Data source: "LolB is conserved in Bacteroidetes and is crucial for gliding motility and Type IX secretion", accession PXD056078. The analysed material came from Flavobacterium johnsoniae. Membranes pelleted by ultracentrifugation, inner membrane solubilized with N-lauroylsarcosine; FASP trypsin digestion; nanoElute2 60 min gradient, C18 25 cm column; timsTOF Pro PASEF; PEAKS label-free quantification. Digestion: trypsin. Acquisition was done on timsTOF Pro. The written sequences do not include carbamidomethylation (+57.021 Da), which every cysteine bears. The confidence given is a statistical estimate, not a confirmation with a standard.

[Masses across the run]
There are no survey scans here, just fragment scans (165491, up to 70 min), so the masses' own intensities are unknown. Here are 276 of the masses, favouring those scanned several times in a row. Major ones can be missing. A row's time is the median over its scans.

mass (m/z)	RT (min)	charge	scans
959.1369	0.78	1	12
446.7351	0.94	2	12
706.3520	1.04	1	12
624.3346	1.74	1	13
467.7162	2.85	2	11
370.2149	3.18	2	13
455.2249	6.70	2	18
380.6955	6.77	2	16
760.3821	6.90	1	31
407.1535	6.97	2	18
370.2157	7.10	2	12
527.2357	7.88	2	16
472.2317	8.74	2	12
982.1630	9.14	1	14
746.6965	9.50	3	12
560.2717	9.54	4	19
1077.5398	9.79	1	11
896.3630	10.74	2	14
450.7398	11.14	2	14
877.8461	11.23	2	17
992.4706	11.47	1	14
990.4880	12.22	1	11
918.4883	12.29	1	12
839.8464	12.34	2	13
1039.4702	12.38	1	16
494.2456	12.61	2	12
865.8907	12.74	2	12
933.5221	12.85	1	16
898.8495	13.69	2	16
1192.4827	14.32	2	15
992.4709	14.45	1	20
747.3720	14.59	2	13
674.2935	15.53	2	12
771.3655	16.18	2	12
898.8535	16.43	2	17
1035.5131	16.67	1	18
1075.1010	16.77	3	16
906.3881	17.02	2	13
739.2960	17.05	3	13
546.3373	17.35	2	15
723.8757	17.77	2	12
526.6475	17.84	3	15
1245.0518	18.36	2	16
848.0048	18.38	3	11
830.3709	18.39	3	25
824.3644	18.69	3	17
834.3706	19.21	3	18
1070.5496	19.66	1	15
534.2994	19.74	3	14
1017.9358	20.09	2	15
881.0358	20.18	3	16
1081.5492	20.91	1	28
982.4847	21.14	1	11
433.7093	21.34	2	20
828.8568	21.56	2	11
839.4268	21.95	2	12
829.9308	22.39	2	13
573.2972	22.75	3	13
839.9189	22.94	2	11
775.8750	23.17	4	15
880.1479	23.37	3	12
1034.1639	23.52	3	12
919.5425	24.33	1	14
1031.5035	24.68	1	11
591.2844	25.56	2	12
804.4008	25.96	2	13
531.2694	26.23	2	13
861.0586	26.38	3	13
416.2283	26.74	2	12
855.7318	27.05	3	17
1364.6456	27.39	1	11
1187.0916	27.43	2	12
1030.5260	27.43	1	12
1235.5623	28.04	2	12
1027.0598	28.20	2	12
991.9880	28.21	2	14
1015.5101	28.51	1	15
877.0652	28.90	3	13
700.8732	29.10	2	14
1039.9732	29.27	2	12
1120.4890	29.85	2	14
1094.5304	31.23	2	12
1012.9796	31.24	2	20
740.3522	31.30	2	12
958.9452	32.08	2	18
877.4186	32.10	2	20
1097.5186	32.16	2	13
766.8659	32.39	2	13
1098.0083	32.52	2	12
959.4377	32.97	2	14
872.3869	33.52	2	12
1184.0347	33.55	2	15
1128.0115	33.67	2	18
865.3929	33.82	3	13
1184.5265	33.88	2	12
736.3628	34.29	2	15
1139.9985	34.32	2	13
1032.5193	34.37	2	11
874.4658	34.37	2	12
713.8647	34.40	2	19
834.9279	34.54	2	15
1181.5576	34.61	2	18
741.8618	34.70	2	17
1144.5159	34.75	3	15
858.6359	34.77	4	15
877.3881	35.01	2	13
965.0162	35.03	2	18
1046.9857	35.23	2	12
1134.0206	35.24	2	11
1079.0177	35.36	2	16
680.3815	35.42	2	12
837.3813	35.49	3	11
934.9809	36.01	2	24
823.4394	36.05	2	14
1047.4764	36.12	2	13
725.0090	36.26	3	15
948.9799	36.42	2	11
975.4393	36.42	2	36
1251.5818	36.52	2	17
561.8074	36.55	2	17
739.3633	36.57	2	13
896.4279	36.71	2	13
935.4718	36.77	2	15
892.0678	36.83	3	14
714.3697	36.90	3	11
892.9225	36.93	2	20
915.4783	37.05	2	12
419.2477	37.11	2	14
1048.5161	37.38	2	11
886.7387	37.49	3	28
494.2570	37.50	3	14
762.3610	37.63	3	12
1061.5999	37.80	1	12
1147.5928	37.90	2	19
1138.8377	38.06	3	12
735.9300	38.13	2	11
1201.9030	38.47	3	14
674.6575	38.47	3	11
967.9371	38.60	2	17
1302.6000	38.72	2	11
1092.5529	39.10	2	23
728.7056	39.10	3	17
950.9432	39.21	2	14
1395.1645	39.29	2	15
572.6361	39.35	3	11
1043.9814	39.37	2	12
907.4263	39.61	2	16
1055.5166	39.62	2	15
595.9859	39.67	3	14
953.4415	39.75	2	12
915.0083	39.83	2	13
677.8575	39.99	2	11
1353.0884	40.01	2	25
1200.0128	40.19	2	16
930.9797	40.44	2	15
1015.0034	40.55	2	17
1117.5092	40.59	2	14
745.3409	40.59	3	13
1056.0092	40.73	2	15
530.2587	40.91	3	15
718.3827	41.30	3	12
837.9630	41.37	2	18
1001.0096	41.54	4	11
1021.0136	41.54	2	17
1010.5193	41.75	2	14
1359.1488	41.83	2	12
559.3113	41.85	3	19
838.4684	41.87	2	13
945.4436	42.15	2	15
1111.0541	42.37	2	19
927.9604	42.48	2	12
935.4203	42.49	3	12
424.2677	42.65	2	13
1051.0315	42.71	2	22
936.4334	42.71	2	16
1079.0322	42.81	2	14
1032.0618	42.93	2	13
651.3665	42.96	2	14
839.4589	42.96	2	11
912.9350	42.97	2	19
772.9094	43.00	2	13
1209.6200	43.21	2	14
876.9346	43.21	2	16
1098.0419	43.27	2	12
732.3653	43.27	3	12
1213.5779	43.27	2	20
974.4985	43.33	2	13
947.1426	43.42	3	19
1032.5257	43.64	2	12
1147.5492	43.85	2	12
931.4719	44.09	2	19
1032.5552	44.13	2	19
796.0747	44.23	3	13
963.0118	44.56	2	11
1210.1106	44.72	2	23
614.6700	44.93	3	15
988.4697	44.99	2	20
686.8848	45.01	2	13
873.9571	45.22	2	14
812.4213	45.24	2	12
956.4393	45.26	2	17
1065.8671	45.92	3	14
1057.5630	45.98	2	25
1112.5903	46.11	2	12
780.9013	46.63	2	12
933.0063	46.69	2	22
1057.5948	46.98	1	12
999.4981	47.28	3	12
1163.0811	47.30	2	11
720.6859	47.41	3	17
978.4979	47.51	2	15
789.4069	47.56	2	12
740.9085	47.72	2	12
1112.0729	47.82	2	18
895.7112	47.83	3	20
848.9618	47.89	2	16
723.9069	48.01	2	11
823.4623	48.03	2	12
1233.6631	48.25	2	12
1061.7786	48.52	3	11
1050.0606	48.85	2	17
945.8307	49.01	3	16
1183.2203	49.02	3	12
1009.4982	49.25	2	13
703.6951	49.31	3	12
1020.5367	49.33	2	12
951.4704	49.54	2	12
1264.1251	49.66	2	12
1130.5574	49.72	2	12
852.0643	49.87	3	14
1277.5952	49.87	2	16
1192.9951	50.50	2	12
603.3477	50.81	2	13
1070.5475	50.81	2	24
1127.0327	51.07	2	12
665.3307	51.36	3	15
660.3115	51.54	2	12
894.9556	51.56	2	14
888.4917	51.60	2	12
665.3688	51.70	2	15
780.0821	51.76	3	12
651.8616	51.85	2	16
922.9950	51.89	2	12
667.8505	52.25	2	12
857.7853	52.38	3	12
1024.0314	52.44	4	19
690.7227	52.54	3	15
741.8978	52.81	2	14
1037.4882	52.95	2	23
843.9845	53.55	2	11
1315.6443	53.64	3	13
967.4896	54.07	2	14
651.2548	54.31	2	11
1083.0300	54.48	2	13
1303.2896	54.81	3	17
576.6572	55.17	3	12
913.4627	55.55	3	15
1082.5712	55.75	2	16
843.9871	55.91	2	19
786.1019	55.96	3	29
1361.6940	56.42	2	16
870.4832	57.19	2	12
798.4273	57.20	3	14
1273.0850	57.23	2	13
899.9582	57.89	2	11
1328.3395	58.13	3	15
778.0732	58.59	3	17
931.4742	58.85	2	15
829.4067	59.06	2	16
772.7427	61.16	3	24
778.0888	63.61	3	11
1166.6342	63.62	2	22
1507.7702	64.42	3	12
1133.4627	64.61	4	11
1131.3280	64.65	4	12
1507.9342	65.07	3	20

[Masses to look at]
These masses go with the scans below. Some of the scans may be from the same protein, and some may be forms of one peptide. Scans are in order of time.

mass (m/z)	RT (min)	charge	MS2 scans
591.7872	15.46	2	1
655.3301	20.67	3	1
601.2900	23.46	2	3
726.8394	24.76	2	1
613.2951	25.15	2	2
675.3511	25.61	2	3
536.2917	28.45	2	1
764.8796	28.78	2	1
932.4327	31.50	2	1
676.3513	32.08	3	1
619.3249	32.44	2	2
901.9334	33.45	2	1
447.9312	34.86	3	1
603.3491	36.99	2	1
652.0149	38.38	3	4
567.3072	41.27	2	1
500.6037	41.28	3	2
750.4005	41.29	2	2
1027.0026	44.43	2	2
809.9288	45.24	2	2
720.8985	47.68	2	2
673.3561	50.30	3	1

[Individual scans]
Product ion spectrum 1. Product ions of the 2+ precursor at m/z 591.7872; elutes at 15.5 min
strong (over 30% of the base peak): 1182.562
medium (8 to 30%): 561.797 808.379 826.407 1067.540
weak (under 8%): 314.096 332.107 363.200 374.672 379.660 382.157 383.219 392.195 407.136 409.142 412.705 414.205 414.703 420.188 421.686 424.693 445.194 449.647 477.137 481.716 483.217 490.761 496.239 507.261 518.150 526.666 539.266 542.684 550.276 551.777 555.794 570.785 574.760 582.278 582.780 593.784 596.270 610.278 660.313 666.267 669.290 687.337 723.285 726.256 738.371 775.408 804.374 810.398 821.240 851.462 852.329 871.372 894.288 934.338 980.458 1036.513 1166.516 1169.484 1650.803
Possible sequences:
1) DSELKNDSFK	90%
Protein: HEAT repeat domain-containing protein (Fjoh_3922, A5FCY7)
Peak identities: 314.096 b3-H2O, 332.107 b3, 363.200 y3-H2O, 445.194 b4, 490.761 y8++, 496.239 y4, 582.780 p-H2O++, 610.278 y5, 687.337 b6, 738.371 y6, 851.462 y7, 871.372 b8-H2O, 1067.540 y9, 1182.562 p

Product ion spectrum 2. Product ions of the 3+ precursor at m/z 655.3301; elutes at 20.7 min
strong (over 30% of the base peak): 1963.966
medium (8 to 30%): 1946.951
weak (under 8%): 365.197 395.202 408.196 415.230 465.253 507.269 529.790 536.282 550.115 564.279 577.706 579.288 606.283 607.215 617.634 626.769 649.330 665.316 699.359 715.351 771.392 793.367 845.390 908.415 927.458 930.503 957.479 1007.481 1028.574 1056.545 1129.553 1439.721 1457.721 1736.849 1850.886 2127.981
Possible sequences:
1) LDGHIVQGHVDQTGVCTK	99%
Protein: Riboflavin synthase (SAMN05444388_111149, A0A1M6NVT4)
Peak identities: 408.196 y3, 507.269 y4, 536.282 b5, 564.279 y5, 579.288 y16+++, 617.634 y17+++, 649.330 p-H2O+++, 665.316 y6, 771.392 y14++, 908.415 y8, 957.479 b9, 1007.481 y9, 1056.545 b10, 1439.721 b14-H2O, 1457.721 b14, 1850.886 y17, 1963.966 p

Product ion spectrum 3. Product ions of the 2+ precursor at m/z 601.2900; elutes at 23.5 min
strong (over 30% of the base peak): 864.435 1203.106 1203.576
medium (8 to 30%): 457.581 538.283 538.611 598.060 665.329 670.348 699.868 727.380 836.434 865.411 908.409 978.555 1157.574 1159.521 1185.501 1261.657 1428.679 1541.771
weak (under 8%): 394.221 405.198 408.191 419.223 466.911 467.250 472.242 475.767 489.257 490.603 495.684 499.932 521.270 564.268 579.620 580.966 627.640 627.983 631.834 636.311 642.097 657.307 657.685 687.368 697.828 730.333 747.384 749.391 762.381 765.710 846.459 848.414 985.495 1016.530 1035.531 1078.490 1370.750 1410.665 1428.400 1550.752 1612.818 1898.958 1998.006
Possible sequences:
1) GHVDQTGVCTK	35%
Protein: Riboflavin synthase (SAMN05444388_111149, A0A1M6NVT4), if the peptide is right
Peak identities: 408.191 y3, 489.257 y4-H2O, 564.268 y10-NH3++, 665.329 y6, 908.409 y8

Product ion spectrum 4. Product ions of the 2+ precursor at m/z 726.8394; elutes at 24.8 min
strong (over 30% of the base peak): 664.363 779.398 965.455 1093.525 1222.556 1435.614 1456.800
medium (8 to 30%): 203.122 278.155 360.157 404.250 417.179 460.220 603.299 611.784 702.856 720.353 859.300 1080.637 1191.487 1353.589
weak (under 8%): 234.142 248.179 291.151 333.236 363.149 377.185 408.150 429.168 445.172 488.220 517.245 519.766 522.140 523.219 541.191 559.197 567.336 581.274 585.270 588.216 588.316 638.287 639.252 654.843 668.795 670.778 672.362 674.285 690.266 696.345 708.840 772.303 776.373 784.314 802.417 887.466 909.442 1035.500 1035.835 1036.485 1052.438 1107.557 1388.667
Possible sequences:
1) VMEGAGEDPYLGSK	99%
Protein: beta-glucosidase (SAMN05444388_11717, A0A1M5VEF9)
Peak identities: 203.122 a2, 234.142 y2, 360.157 b3, 404.250 y4, 417.179 b4, 460.220 a5, 488.220 b5, 611.784 y12++, 664.363 y6, 668.795 y13-NH3++, 674.285 b7, 779.398 y7, 965.455 y9, 1036.485 y10, 1093.525 y11, 1222.556 y12, 1353.589 y13

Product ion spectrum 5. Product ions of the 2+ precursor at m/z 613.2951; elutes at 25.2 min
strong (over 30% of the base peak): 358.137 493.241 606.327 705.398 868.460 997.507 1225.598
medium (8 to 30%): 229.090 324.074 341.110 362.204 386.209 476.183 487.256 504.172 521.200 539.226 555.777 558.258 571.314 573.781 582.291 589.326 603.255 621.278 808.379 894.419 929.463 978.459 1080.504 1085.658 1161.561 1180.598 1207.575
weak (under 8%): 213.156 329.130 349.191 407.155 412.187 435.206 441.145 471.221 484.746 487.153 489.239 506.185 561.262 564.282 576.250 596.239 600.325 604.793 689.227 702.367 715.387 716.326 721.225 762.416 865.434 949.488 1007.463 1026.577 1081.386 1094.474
Possible sequences:
1) NNEYVLMSQK	99%
Protein: HEAT repeat domain-containing protein (Fjoh_3922, A5FCY7)
Peak identities: 229.090 b2, 341.110 b3-NH3, 358.137 b3, 362.204 y3, 407.155 internal-NEY, 493.241 y4, 504.172 b4-NH3, 521.200 b4, 604.793 p-NH3++, 606.327 y5, 705.398 y6, 716.326 b6-NH3, 868.460 y7, 997.507 y8, 1225.598 p

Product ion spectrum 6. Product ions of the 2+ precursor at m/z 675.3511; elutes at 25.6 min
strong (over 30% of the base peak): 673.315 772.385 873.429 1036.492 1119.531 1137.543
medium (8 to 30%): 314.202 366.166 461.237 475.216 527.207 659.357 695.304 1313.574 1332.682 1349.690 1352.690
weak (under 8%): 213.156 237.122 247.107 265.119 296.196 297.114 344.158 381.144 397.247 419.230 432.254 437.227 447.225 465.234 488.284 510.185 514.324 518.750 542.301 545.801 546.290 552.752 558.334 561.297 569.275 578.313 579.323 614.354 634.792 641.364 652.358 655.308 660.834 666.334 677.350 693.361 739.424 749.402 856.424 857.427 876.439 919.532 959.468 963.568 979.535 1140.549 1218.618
Possible sequences:
1) LVTYTVPDNAEK	99%
Protein: GTP cyclohydrolase 1 type 2 homolog (SAMN05444388_103217, A0A1M5KUQ2)
Peak identities: 213.156 b2, 237.122 internal-TY-CO, 247.107 internal-TY-H2O, 265.119 internal-TY, 296.196 b3-H2O, 314.202 b3, 366.166 internal-TYT, 461.237 y4, 465.234 internal-VTYT, 518.750 y9++, 527.207 internal-PDNAE, 569.275 y10++, 578.313 b5, 655.308 y6-H2O, 673.315 y6, 772.385 y7, 873.429 y8, 1036.492 y9, 1119.531 y10-H2O, 1137.543 y10, 1349.690 p

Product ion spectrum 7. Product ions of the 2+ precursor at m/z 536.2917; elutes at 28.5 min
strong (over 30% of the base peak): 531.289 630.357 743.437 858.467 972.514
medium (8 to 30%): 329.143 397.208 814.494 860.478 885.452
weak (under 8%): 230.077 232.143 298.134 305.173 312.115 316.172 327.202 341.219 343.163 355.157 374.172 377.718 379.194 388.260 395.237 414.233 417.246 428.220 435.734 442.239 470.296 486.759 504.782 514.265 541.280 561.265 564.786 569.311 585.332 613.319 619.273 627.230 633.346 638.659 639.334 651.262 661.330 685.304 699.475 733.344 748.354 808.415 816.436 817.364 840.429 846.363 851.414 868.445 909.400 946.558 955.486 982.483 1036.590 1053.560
Possible sequences:
1) VNDIVNLER	99%
Protein: Riboflavin synthase (SAMN05444388_111149, A0A1M6NVT4)
Peak identities: 230.077 internal-ND, 327.202 internal-IVN, 329.143 b3, 343.163 internal-NDI, 417.246 y3, 486.759 y8++, 514.265 y4-NH3, 531.289 y4, 630.357 y5, 743.437 y6, 858.467 y7, 955.486 y8-NH3, 972.514 y8

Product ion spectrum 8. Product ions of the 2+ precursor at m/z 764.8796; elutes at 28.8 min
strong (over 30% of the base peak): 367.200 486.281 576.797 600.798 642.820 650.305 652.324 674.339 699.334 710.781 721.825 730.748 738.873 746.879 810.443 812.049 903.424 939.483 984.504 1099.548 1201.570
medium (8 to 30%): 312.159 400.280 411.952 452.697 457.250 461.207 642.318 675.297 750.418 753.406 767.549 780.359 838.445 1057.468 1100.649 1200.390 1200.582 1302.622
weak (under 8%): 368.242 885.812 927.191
Possible sequences:
1) INTTDFSGFEAAKK	60%
Protein: beta-glucosidase (SAMN05444388_11717, A0A1M5VEF9), if the peptide is right
Peak identities: 312.159 b3-NH3, 367.200 y7-NH3++, 600.798 y11++, 642.318 y12-H2O++, 642.820 y12-NH3++, 675.297 b6-NH3, 699.334 y13-H2O++, 750.418 y7, 984.504 y9, 1099.548 y10, 1200.582 y11

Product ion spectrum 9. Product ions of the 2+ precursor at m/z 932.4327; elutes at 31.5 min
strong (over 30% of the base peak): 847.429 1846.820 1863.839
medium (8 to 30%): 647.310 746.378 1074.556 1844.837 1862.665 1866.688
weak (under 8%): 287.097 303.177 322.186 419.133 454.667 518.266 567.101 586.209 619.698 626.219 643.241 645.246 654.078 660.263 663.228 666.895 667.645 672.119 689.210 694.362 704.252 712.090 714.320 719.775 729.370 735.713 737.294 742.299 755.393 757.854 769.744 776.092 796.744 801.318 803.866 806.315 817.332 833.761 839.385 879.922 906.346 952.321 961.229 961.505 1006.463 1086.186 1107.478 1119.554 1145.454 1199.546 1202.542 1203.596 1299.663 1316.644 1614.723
Possible sequences:
1) GNDCTLENLTVENTAGR	99%
Protein: Pectinesterase (BKM63_19810, A0A1J7C3U7)
Peak identities: 287.097 b3, 303.177 y3, 518.266 y5, 643.241 b6-H2O, 647.310 y6, 746.378 y7, 847.429 y8, 1074.556 y10, 1199.546 b11-H2O, 1203.596 y11, 1299.663 y12-NH3, 1614.723 b15-H2O, 1863.839 p

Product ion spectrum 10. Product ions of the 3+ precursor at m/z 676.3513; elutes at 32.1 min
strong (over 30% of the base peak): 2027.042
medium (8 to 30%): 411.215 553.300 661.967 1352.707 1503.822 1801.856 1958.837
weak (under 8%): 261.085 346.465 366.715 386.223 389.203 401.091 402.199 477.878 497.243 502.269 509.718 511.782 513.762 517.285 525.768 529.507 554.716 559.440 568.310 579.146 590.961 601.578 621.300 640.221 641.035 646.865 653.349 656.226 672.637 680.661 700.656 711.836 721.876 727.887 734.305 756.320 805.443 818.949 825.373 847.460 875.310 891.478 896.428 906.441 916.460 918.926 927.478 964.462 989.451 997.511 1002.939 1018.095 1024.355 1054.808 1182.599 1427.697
Possible sequences:
1) DKNNLHVTVDSSITNELK	90%
Protein: Riboflavin synthase (SAMN05444388_111149, A0A1M6NVT4)
Peak identities: 411.215 b7++, 502.269 b9-H2O++, 553.300 y10++, 653.349 y12++, 721.876 y13++, 891.478 y8, 2027.042 p

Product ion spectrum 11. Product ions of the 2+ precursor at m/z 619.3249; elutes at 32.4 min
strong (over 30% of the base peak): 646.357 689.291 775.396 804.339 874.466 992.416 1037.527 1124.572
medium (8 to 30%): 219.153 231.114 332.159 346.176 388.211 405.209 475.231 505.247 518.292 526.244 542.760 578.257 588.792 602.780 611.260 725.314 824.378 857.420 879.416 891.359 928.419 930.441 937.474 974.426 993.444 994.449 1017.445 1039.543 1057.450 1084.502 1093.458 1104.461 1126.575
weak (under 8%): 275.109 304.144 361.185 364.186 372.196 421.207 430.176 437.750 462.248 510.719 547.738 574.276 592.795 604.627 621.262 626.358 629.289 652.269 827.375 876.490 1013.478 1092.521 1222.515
Possible sequences:
1) LSYVEQLTER	99%
Protein: HEAT repeat domain-containing protein (Fjoh_3922, A5FCY7)
Peak identities: 346.176 b3-H2O, 364.186 b3, 405.209 y3, 518.292 y4, 646.357 y5, 775.396 y6, 874.466 y7, 1037.527 y8, 1124.572 y9
Probably co-isolated: FVNNLM[+15.9949]WDGK, 2+, precursor 620.29. Ions: 361.185 b3, 475.231 b4, 993.444 y8, 1092.521 y9

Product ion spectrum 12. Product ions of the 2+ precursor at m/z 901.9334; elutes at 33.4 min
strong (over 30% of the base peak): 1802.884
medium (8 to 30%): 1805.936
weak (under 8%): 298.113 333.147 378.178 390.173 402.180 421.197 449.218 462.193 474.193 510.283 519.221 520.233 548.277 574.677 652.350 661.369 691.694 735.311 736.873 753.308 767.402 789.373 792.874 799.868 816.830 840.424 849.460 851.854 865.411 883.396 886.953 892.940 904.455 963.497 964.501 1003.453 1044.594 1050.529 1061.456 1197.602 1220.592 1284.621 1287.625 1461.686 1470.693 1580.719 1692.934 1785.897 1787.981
Possible sequences:
1) GFQGESFSNTSIVACAK	90%
Protein: beta-glucosidase (SAMN05444388_11717, A0A1M5VEF9)
Peak identities: 378.178 y3, 390.173 b4, 402.180 internal-VACA, 449.218 y4, 519.221 b5, 548.277 y5, 661.369 y6, 735.311 b7-H2O, 753.308 b7, 799.868 y15++, 849.460 y8, 963.497 y9, 1050.529 y10, 1197.602 y11, 1284.621 y12, 1470.693 y14, 1580.719 y15-H2O

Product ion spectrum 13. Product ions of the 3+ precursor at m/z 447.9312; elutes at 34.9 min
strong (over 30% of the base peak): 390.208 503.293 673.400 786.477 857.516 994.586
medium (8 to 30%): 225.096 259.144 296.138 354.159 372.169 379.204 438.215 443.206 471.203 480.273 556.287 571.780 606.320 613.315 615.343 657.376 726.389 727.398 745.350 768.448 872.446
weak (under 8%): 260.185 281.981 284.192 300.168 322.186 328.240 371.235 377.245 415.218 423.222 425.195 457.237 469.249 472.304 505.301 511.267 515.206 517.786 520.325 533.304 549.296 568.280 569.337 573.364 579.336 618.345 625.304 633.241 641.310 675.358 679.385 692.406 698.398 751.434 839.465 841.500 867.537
Possible sequences:
1) IFSHALGLINTR	90%
Protein: GTP cyclohydrolase 1 type 2 homolog (SAMN05444388_103217, A0A1M5KUQ2)
Peak identities: 225.096 internal-SH, 259.144 y2-NH3, 322.186 internal-HAL, 390.208 y3, 503.293 y4, 556.287 b5, 606.320 y11-NH3++, 673.400 y6, 698.398 a7, 726.389 b7, 786.477 y7, 839.465 b8, 857.516 y8, 994.586 y9

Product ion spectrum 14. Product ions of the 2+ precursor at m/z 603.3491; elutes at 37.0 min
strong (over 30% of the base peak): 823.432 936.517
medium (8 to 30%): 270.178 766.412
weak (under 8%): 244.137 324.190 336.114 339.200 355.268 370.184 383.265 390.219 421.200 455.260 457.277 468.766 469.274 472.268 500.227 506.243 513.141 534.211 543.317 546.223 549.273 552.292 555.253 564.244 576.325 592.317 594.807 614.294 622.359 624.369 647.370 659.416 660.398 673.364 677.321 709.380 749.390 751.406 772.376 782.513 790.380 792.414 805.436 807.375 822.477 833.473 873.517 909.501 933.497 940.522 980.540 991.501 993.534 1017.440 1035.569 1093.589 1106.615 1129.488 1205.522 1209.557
Possible sequences:
1) VAVLGGSGSFAIK	99%
Protein: GTP cyclohydrolase 1 type 2 homolog (SAMN05444388_103217, A0A1M5KUQ2)
Peak identities: 270.178 b3, 355.268 a4, 383.265 b4, 468.766 y10++, 622.359 y6, 709.380 y7, 749.390 y8-NH3, 766.412 y8, 805.436 y9-H2O, 823.432 y9, 936.517 y10, 1035.569 y11, 1106.615 y12

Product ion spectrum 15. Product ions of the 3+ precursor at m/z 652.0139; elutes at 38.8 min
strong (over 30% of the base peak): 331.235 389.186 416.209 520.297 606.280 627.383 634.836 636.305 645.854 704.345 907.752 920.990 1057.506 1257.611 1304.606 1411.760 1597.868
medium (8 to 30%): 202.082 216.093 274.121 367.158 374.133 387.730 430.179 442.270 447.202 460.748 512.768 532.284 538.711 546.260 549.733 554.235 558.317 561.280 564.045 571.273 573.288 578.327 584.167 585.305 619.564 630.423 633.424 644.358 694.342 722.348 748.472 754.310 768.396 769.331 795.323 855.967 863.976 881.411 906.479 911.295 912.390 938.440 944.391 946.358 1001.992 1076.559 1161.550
Possible sequences:
1) IDQSVSHNGICLTVVAIK	90%
Protein: Riboflavin synthase (SAMN05444388_111149, A0A1M6NVT4)
Peak identities: 331.235 y3, 606.280 b11++, 630.423 y6, 704.345 b13-H2O++, 881.411 b8, 920.990 y17++, 938.440 b9, 1411.760 y13, 1597.868 y15

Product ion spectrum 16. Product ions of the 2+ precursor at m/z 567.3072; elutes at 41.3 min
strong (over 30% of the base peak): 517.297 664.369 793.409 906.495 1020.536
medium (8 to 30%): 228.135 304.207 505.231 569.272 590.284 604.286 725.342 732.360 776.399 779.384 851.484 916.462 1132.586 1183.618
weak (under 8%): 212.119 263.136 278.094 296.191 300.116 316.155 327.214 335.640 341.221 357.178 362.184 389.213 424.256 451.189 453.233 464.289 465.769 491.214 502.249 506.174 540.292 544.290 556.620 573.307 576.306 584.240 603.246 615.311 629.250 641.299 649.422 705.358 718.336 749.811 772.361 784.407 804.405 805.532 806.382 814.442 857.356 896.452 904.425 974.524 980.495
Possible sequences:
1) INLEFDVVGK	90%
Protein: Riboflavin synthase (SAMN05444388_111149, A0A1M6NVT4)
Peak identities: 228.135 b2, 341.221 b3, 357.178 internal-NLE, 453.233 b4-NH3, 491.214 internal-EFDV, 505.231 internal-LEFD, 517.297 y5, 664.369 y6, 732.360 b6, 793.409 y7, 906.495 y8, 1020.536 y9

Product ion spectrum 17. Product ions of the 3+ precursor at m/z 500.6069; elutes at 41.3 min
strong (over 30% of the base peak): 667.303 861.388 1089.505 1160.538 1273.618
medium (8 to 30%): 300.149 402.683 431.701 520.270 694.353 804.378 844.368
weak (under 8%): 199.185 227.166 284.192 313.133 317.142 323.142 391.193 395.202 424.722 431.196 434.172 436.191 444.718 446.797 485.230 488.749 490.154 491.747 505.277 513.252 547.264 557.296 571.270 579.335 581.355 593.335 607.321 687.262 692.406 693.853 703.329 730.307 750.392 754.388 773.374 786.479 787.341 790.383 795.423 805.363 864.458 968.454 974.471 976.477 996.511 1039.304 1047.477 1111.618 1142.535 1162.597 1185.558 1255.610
Possible sequences:
1) LLLADIGHFESER	90%
Protein: GTP cyclohydrolase 1 type 2 homolog (SAMN05444388_103217, A0A1M5KUQ2)
Peak identities: 391.193 y3, 402.683 y6++, 431.196 y7++, 667.303 y5, 693.853 y12++, 750.392 p++, 787.341 y6-NH3, 804.378 y6, 844.368 y7-NH3, 861.388 y7, 974.471 y8, 1089.505 y9, 1142.535 y10-H2O, 1160.538 y10, 1255.610 y11-H2O, 1273.618 y11

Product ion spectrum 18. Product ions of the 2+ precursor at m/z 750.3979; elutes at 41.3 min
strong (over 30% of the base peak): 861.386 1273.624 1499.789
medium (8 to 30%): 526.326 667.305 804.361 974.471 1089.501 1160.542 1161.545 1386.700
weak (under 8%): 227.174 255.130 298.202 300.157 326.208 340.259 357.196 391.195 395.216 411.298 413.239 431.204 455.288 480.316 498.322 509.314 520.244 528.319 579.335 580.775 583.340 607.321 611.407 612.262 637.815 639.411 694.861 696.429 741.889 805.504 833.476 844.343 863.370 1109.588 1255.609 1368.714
Same neutral mass as scan 17, in a different charge state and at about the same time. Shared peaks include scan 17's y5, y6, y7, y7++, y8, y9, y10 and y11.
Possible sequences:
1) LLLADIGHFESER	99%
Protein: GTP cyclohydrolase 1 type 2 homolog (SAMN05444388_103217, A0A1M5KUQ2)
Peak identities: 227.174 b2, 300.157 internal-LAD, 340.259 b3, 391.195 y3, 411.298 b4, 413.239 internal-LLAD, 431.204 y7++, 520.244 y4, 526.326 b5, 580.775 y10++, 639.411 b6, 667.305 y5, 696.429 b7, 741.889 p-NH3++, 804.361 y6, 833.476 b8, 844.343 y7-NH3, 861.386 y7, 974.471 y8, 1089.501 y9, 1109.588 b10, 1160.542 y10, 1161.545 y10 13C, 1255.609 y11-H2O, 1273.624 y11, 1368.714 y12-H2O, 1386.700 y12, 1499.789 p

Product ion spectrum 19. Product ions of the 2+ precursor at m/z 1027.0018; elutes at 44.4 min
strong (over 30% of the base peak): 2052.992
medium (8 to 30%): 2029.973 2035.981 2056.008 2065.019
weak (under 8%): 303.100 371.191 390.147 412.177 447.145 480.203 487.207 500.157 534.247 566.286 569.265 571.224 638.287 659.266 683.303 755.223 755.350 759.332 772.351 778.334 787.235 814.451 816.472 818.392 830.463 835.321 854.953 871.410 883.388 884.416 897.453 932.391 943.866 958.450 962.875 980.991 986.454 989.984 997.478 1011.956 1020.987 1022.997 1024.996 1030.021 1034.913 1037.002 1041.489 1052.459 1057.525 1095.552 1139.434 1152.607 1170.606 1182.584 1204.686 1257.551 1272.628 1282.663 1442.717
Possible sequences:
1) IAADDNTAVSVLEGMQQYK	90%
Protein: beta-glucosidase (SAMN05444388_11717, A0A1M5VEF9)
Peak identities: 371.191 b4, 566.286 y4, 683.303 b7-H2O, 772.351 b8, 871.410 b9, 883.388 y7, 958.450 b10, 1057.525 b11, 1095.552 y9, 1152.607 b12-H2O, 1170.606 b12, 1182.584 y10, 2052.992 p

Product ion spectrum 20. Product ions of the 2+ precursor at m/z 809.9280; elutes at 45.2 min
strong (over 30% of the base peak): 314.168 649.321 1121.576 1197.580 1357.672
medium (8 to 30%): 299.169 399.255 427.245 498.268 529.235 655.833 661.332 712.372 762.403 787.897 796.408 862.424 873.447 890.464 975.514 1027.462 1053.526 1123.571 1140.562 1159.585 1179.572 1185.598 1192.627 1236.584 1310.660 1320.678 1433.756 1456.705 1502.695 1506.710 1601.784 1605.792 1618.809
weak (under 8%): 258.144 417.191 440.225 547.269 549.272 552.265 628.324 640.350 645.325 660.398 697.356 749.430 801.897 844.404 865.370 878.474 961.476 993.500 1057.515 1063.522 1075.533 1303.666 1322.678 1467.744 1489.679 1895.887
Possible sequences:
1) NAIQAGADAFLTADLK	90%
Protein: GTP cyclohydrolase 1 type 2 homolog (SAMN05444388_103217, A0A1M5KUQ2)
Peak identities: 299.169 b3, 498.268 b5, 660.398 y6, 975.514 y9-H2O, 1121.576 y11, 1192.627 y12, 1303.666 y13-NH3, 1320.678 y13, 1433.756 y14

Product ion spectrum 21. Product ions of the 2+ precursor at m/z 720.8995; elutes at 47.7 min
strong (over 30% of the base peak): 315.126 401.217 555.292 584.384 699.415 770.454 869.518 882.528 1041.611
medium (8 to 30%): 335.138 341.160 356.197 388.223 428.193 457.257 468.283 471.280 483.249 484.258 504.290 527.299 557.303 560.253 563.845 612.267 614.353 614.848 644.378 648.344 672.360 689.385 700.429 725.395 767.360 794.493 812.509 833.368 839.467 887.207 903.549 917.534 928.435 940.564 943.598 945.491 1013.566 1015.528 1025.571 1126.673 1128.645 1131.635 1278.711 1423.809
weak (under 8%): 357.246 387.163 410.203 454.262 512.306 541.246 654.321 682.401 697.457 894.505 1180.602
Possible sequences:
1) ADQLMANLINPLK	99%
Protein: Tryptophan 2-monooxygenase (SAMN05444388_11679, A0A1M5VBM0)
Peak identities: 315.126 b3, 357.246 y3, 410.203 b4-H2O, 454.262 y4-NH3, 471.280 y4, 541.246 b5-H2O, 563.845 y10++, 584.384 y5, 612.267 b6-H2O, 697.457 y6, 882.528 y8, 1013.566 y9, 1126.673 y10

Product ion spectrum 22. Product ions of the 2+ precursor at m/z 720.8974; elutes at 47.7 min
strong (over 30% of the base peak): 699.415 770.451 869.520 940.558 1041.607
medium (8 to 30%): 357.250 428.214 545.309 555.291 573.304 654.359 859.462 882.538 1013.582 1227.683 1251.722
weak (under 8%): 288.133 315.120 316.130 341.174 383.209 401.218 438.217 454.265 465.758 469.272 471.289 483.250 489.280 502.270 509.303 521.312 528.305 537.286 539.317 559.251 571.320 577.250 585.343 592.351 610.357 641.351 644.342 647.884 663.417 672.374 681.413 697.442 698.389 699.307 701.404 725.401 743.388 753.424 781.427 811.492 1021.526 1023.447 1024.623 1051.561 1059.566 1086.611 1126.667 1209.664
Same precursor as scan 21 and at about the same time. Shared peaks include scan 21's y3, y4, y8, y9 and y10.
Possible sequences:
1) ADQLMANLINPLK	90%
Protein: Tryptophan 2-monooxygenase (SAMN05444388_11679, A0A1M5VBM0)
Peak identities: 357.250 y3, 428.214 b4, 454.265 y4-NH3, 471.289 y4, 559.251 b5, 811.492 y7, 882.538 y8, 1013.582 y9, 1126.667 y10
Probably co-isolated: TLWTAVAPLVQSR, 2+, precursor 721.41. Ions: 401.218 b3, 489.280 y4, 573.304 b5, 672.374 b6, 699.415 y6, 770.451 y7, 869.520 y8, 940.558 y9, 1041.607 y10, 1227.683 y11

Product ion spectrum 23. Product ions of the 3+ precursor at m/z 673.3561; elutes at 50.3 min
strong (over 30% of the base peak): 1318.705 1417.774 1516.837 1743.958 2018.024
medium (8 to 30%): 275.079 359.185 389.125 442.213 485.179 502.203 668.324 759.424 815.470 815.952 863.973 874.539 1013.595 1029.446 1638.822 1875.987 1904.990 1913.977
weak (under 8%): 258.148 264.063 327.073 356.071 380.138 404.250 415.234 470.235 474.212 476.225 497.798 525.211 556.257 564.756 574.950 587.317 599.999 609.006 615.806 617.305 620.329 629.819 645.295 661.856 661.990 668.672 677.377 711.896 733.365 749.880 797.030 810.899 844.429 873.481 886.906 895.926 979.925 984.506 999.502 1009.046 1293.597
Possible sequences:
1) NCNLVVCFHPILFSGIK	90%
Protein: GTP cyclohydrolase 1 type 2 homolog (SAMN05444388_103217, A0A1M5KUQ2)
Peak identities: 275.079 b2, 389.125 b3, 404.250 y4, 474.212 a4, 485.179 b4-NH3, 497.798 y9-NH3++, 502.203 b4, 815.470 y14++, 863.973 y15-NH3++, 874.539 y8, 1318.705 y11, 1417.774 y12, 1516.837 y13, 1743.958 y15, 2018.024 p

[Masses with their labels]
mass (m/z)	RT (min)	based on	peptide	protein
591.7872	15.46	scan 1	DSELKNDSFK	HEAT repeat domain-containing protein (A5FCY7)
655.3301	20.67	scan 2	LDGHIVQGHVDQTGVCTK	Riboflavin synthase (A0A1M6NVT4)
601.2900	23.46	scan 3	GHVDQTGVCTK (only a guess)	Riboflavin synthase (A0A1M6NVT4), if the peptide is right
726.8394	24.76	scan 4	VMEGAGEDPYLGSK	beta-glucosidase (A0A1M5VEF9)
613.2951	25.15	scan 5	NNEYVLMSQK	HEAT repeat domain-containing protein (A5FCY7)
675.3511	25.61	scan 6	LVTYTVPDNAEK	GTP cyclohydrolase 1 type 2 homolog (A0A1M5KUQ2)
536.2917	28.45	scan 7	VNDIVNLER	Riboflavin synthase (A0A1M6NVT4)
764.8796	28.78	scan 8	INTTDFSGFEAAKK (uncertain)	beta-glucosidase (A0A1M5VEF9), if the peptide is right
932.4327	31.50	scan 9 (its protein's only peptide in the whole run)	GNDCTLENLTVENTAGR	Pectinesterase (A0A1J7C3U7) (rests on one peptide)
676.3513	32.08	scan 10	DKNNLHVTVDSSITNELK	Riboflavin synthase (A0A1M6NVT4)
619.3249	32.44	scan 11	LSYVEQLTER	HEAT repeat domain-containing protein (A5FCY7)
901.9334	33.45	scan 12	GFQGESFSNTSIVACAK	beta-glucosidase (A0A1M5VEF9)
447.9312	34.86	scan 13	IFSHALGLINTR	GTP cyclohydrolase 1 type 2 homolog (A0A1M5KUQ2)
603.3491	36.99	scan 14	VAVLGGSGSFAIK	GTP cyclohydrolase 1 type 2 homolog (A0A1M5KUQ2)
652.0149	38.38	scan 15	IDQSVSHNGICLTVVAIK	Riboflavin synthase (A0A1M6NVT4)
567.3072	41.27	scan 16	INLEFDVVGK	Riboflavin synthase (A0A1M6NVT4)
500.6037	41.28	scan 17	LLLADIGHFESER	GTP cyclohydrolase 1 type 2 homolog (A0A1M5KUQ2)
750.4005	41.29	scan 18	LLLADIGHFESER	GTP cyclohydrolase 1 type 2 homolog (A0A1M5KUQ2)
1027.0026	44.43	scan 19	IAADDNTAVSVLEGMQQYK	beta-glucosidase (A0A1M5VEF9)
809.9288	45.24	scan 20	NAIQAGADAFLTADLK	GTP cyclohydrolase 1 type 2 homolog (A0A1M5KUQ2)
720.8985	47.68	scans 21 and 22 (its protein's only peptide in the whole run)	ADQLMANLINPLK	Tryptophan 2-monooxygenase (A0A1M5VBM0) (rests on one peptide)
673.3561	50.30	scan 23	NCNLVVCFHPILFSGIK	GTP cyclohydrolase 1 type 2 homolog (A0A1M5KUQ2)

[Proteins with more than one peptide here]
- Scans 1, 5 and 11: 3 peptides of HEAT repeat domain-containing protein (Fjoh_3922, A5FCY7). These scans cover residues 77-86, 118-127 and 245-254 of its 273 residues.
- Scans 2, 7, 10, 15 and 16: 5 peptides of Riboflavin synthase (SAMN05444388_111149, A0A1M6NVT4). These scans cover residues 18-53, 76-84, 92-109 and 177-186 of its 196 residues. Scan 3 may belong here too.
- Scans 4, 12 and 19: 3 peptides of beta-glucosidase (SAMN05444388_11717, A0A1M5VEF9). These scans cover residues 177-190, 198-214 and 436-454 of its 759 residues. Scan 8 may belong here too.
- Scans 6, 13, 14, 17, 18, 20 and 23: 6 peptides of GTP cyclohydrolase 1 type 2 homolog (SAMN05444388_103217, A0A1M5KUQ2). These scans cover residues 57-73, 112-123, 135-146, 281-309 and 320-332 of its 364 residues.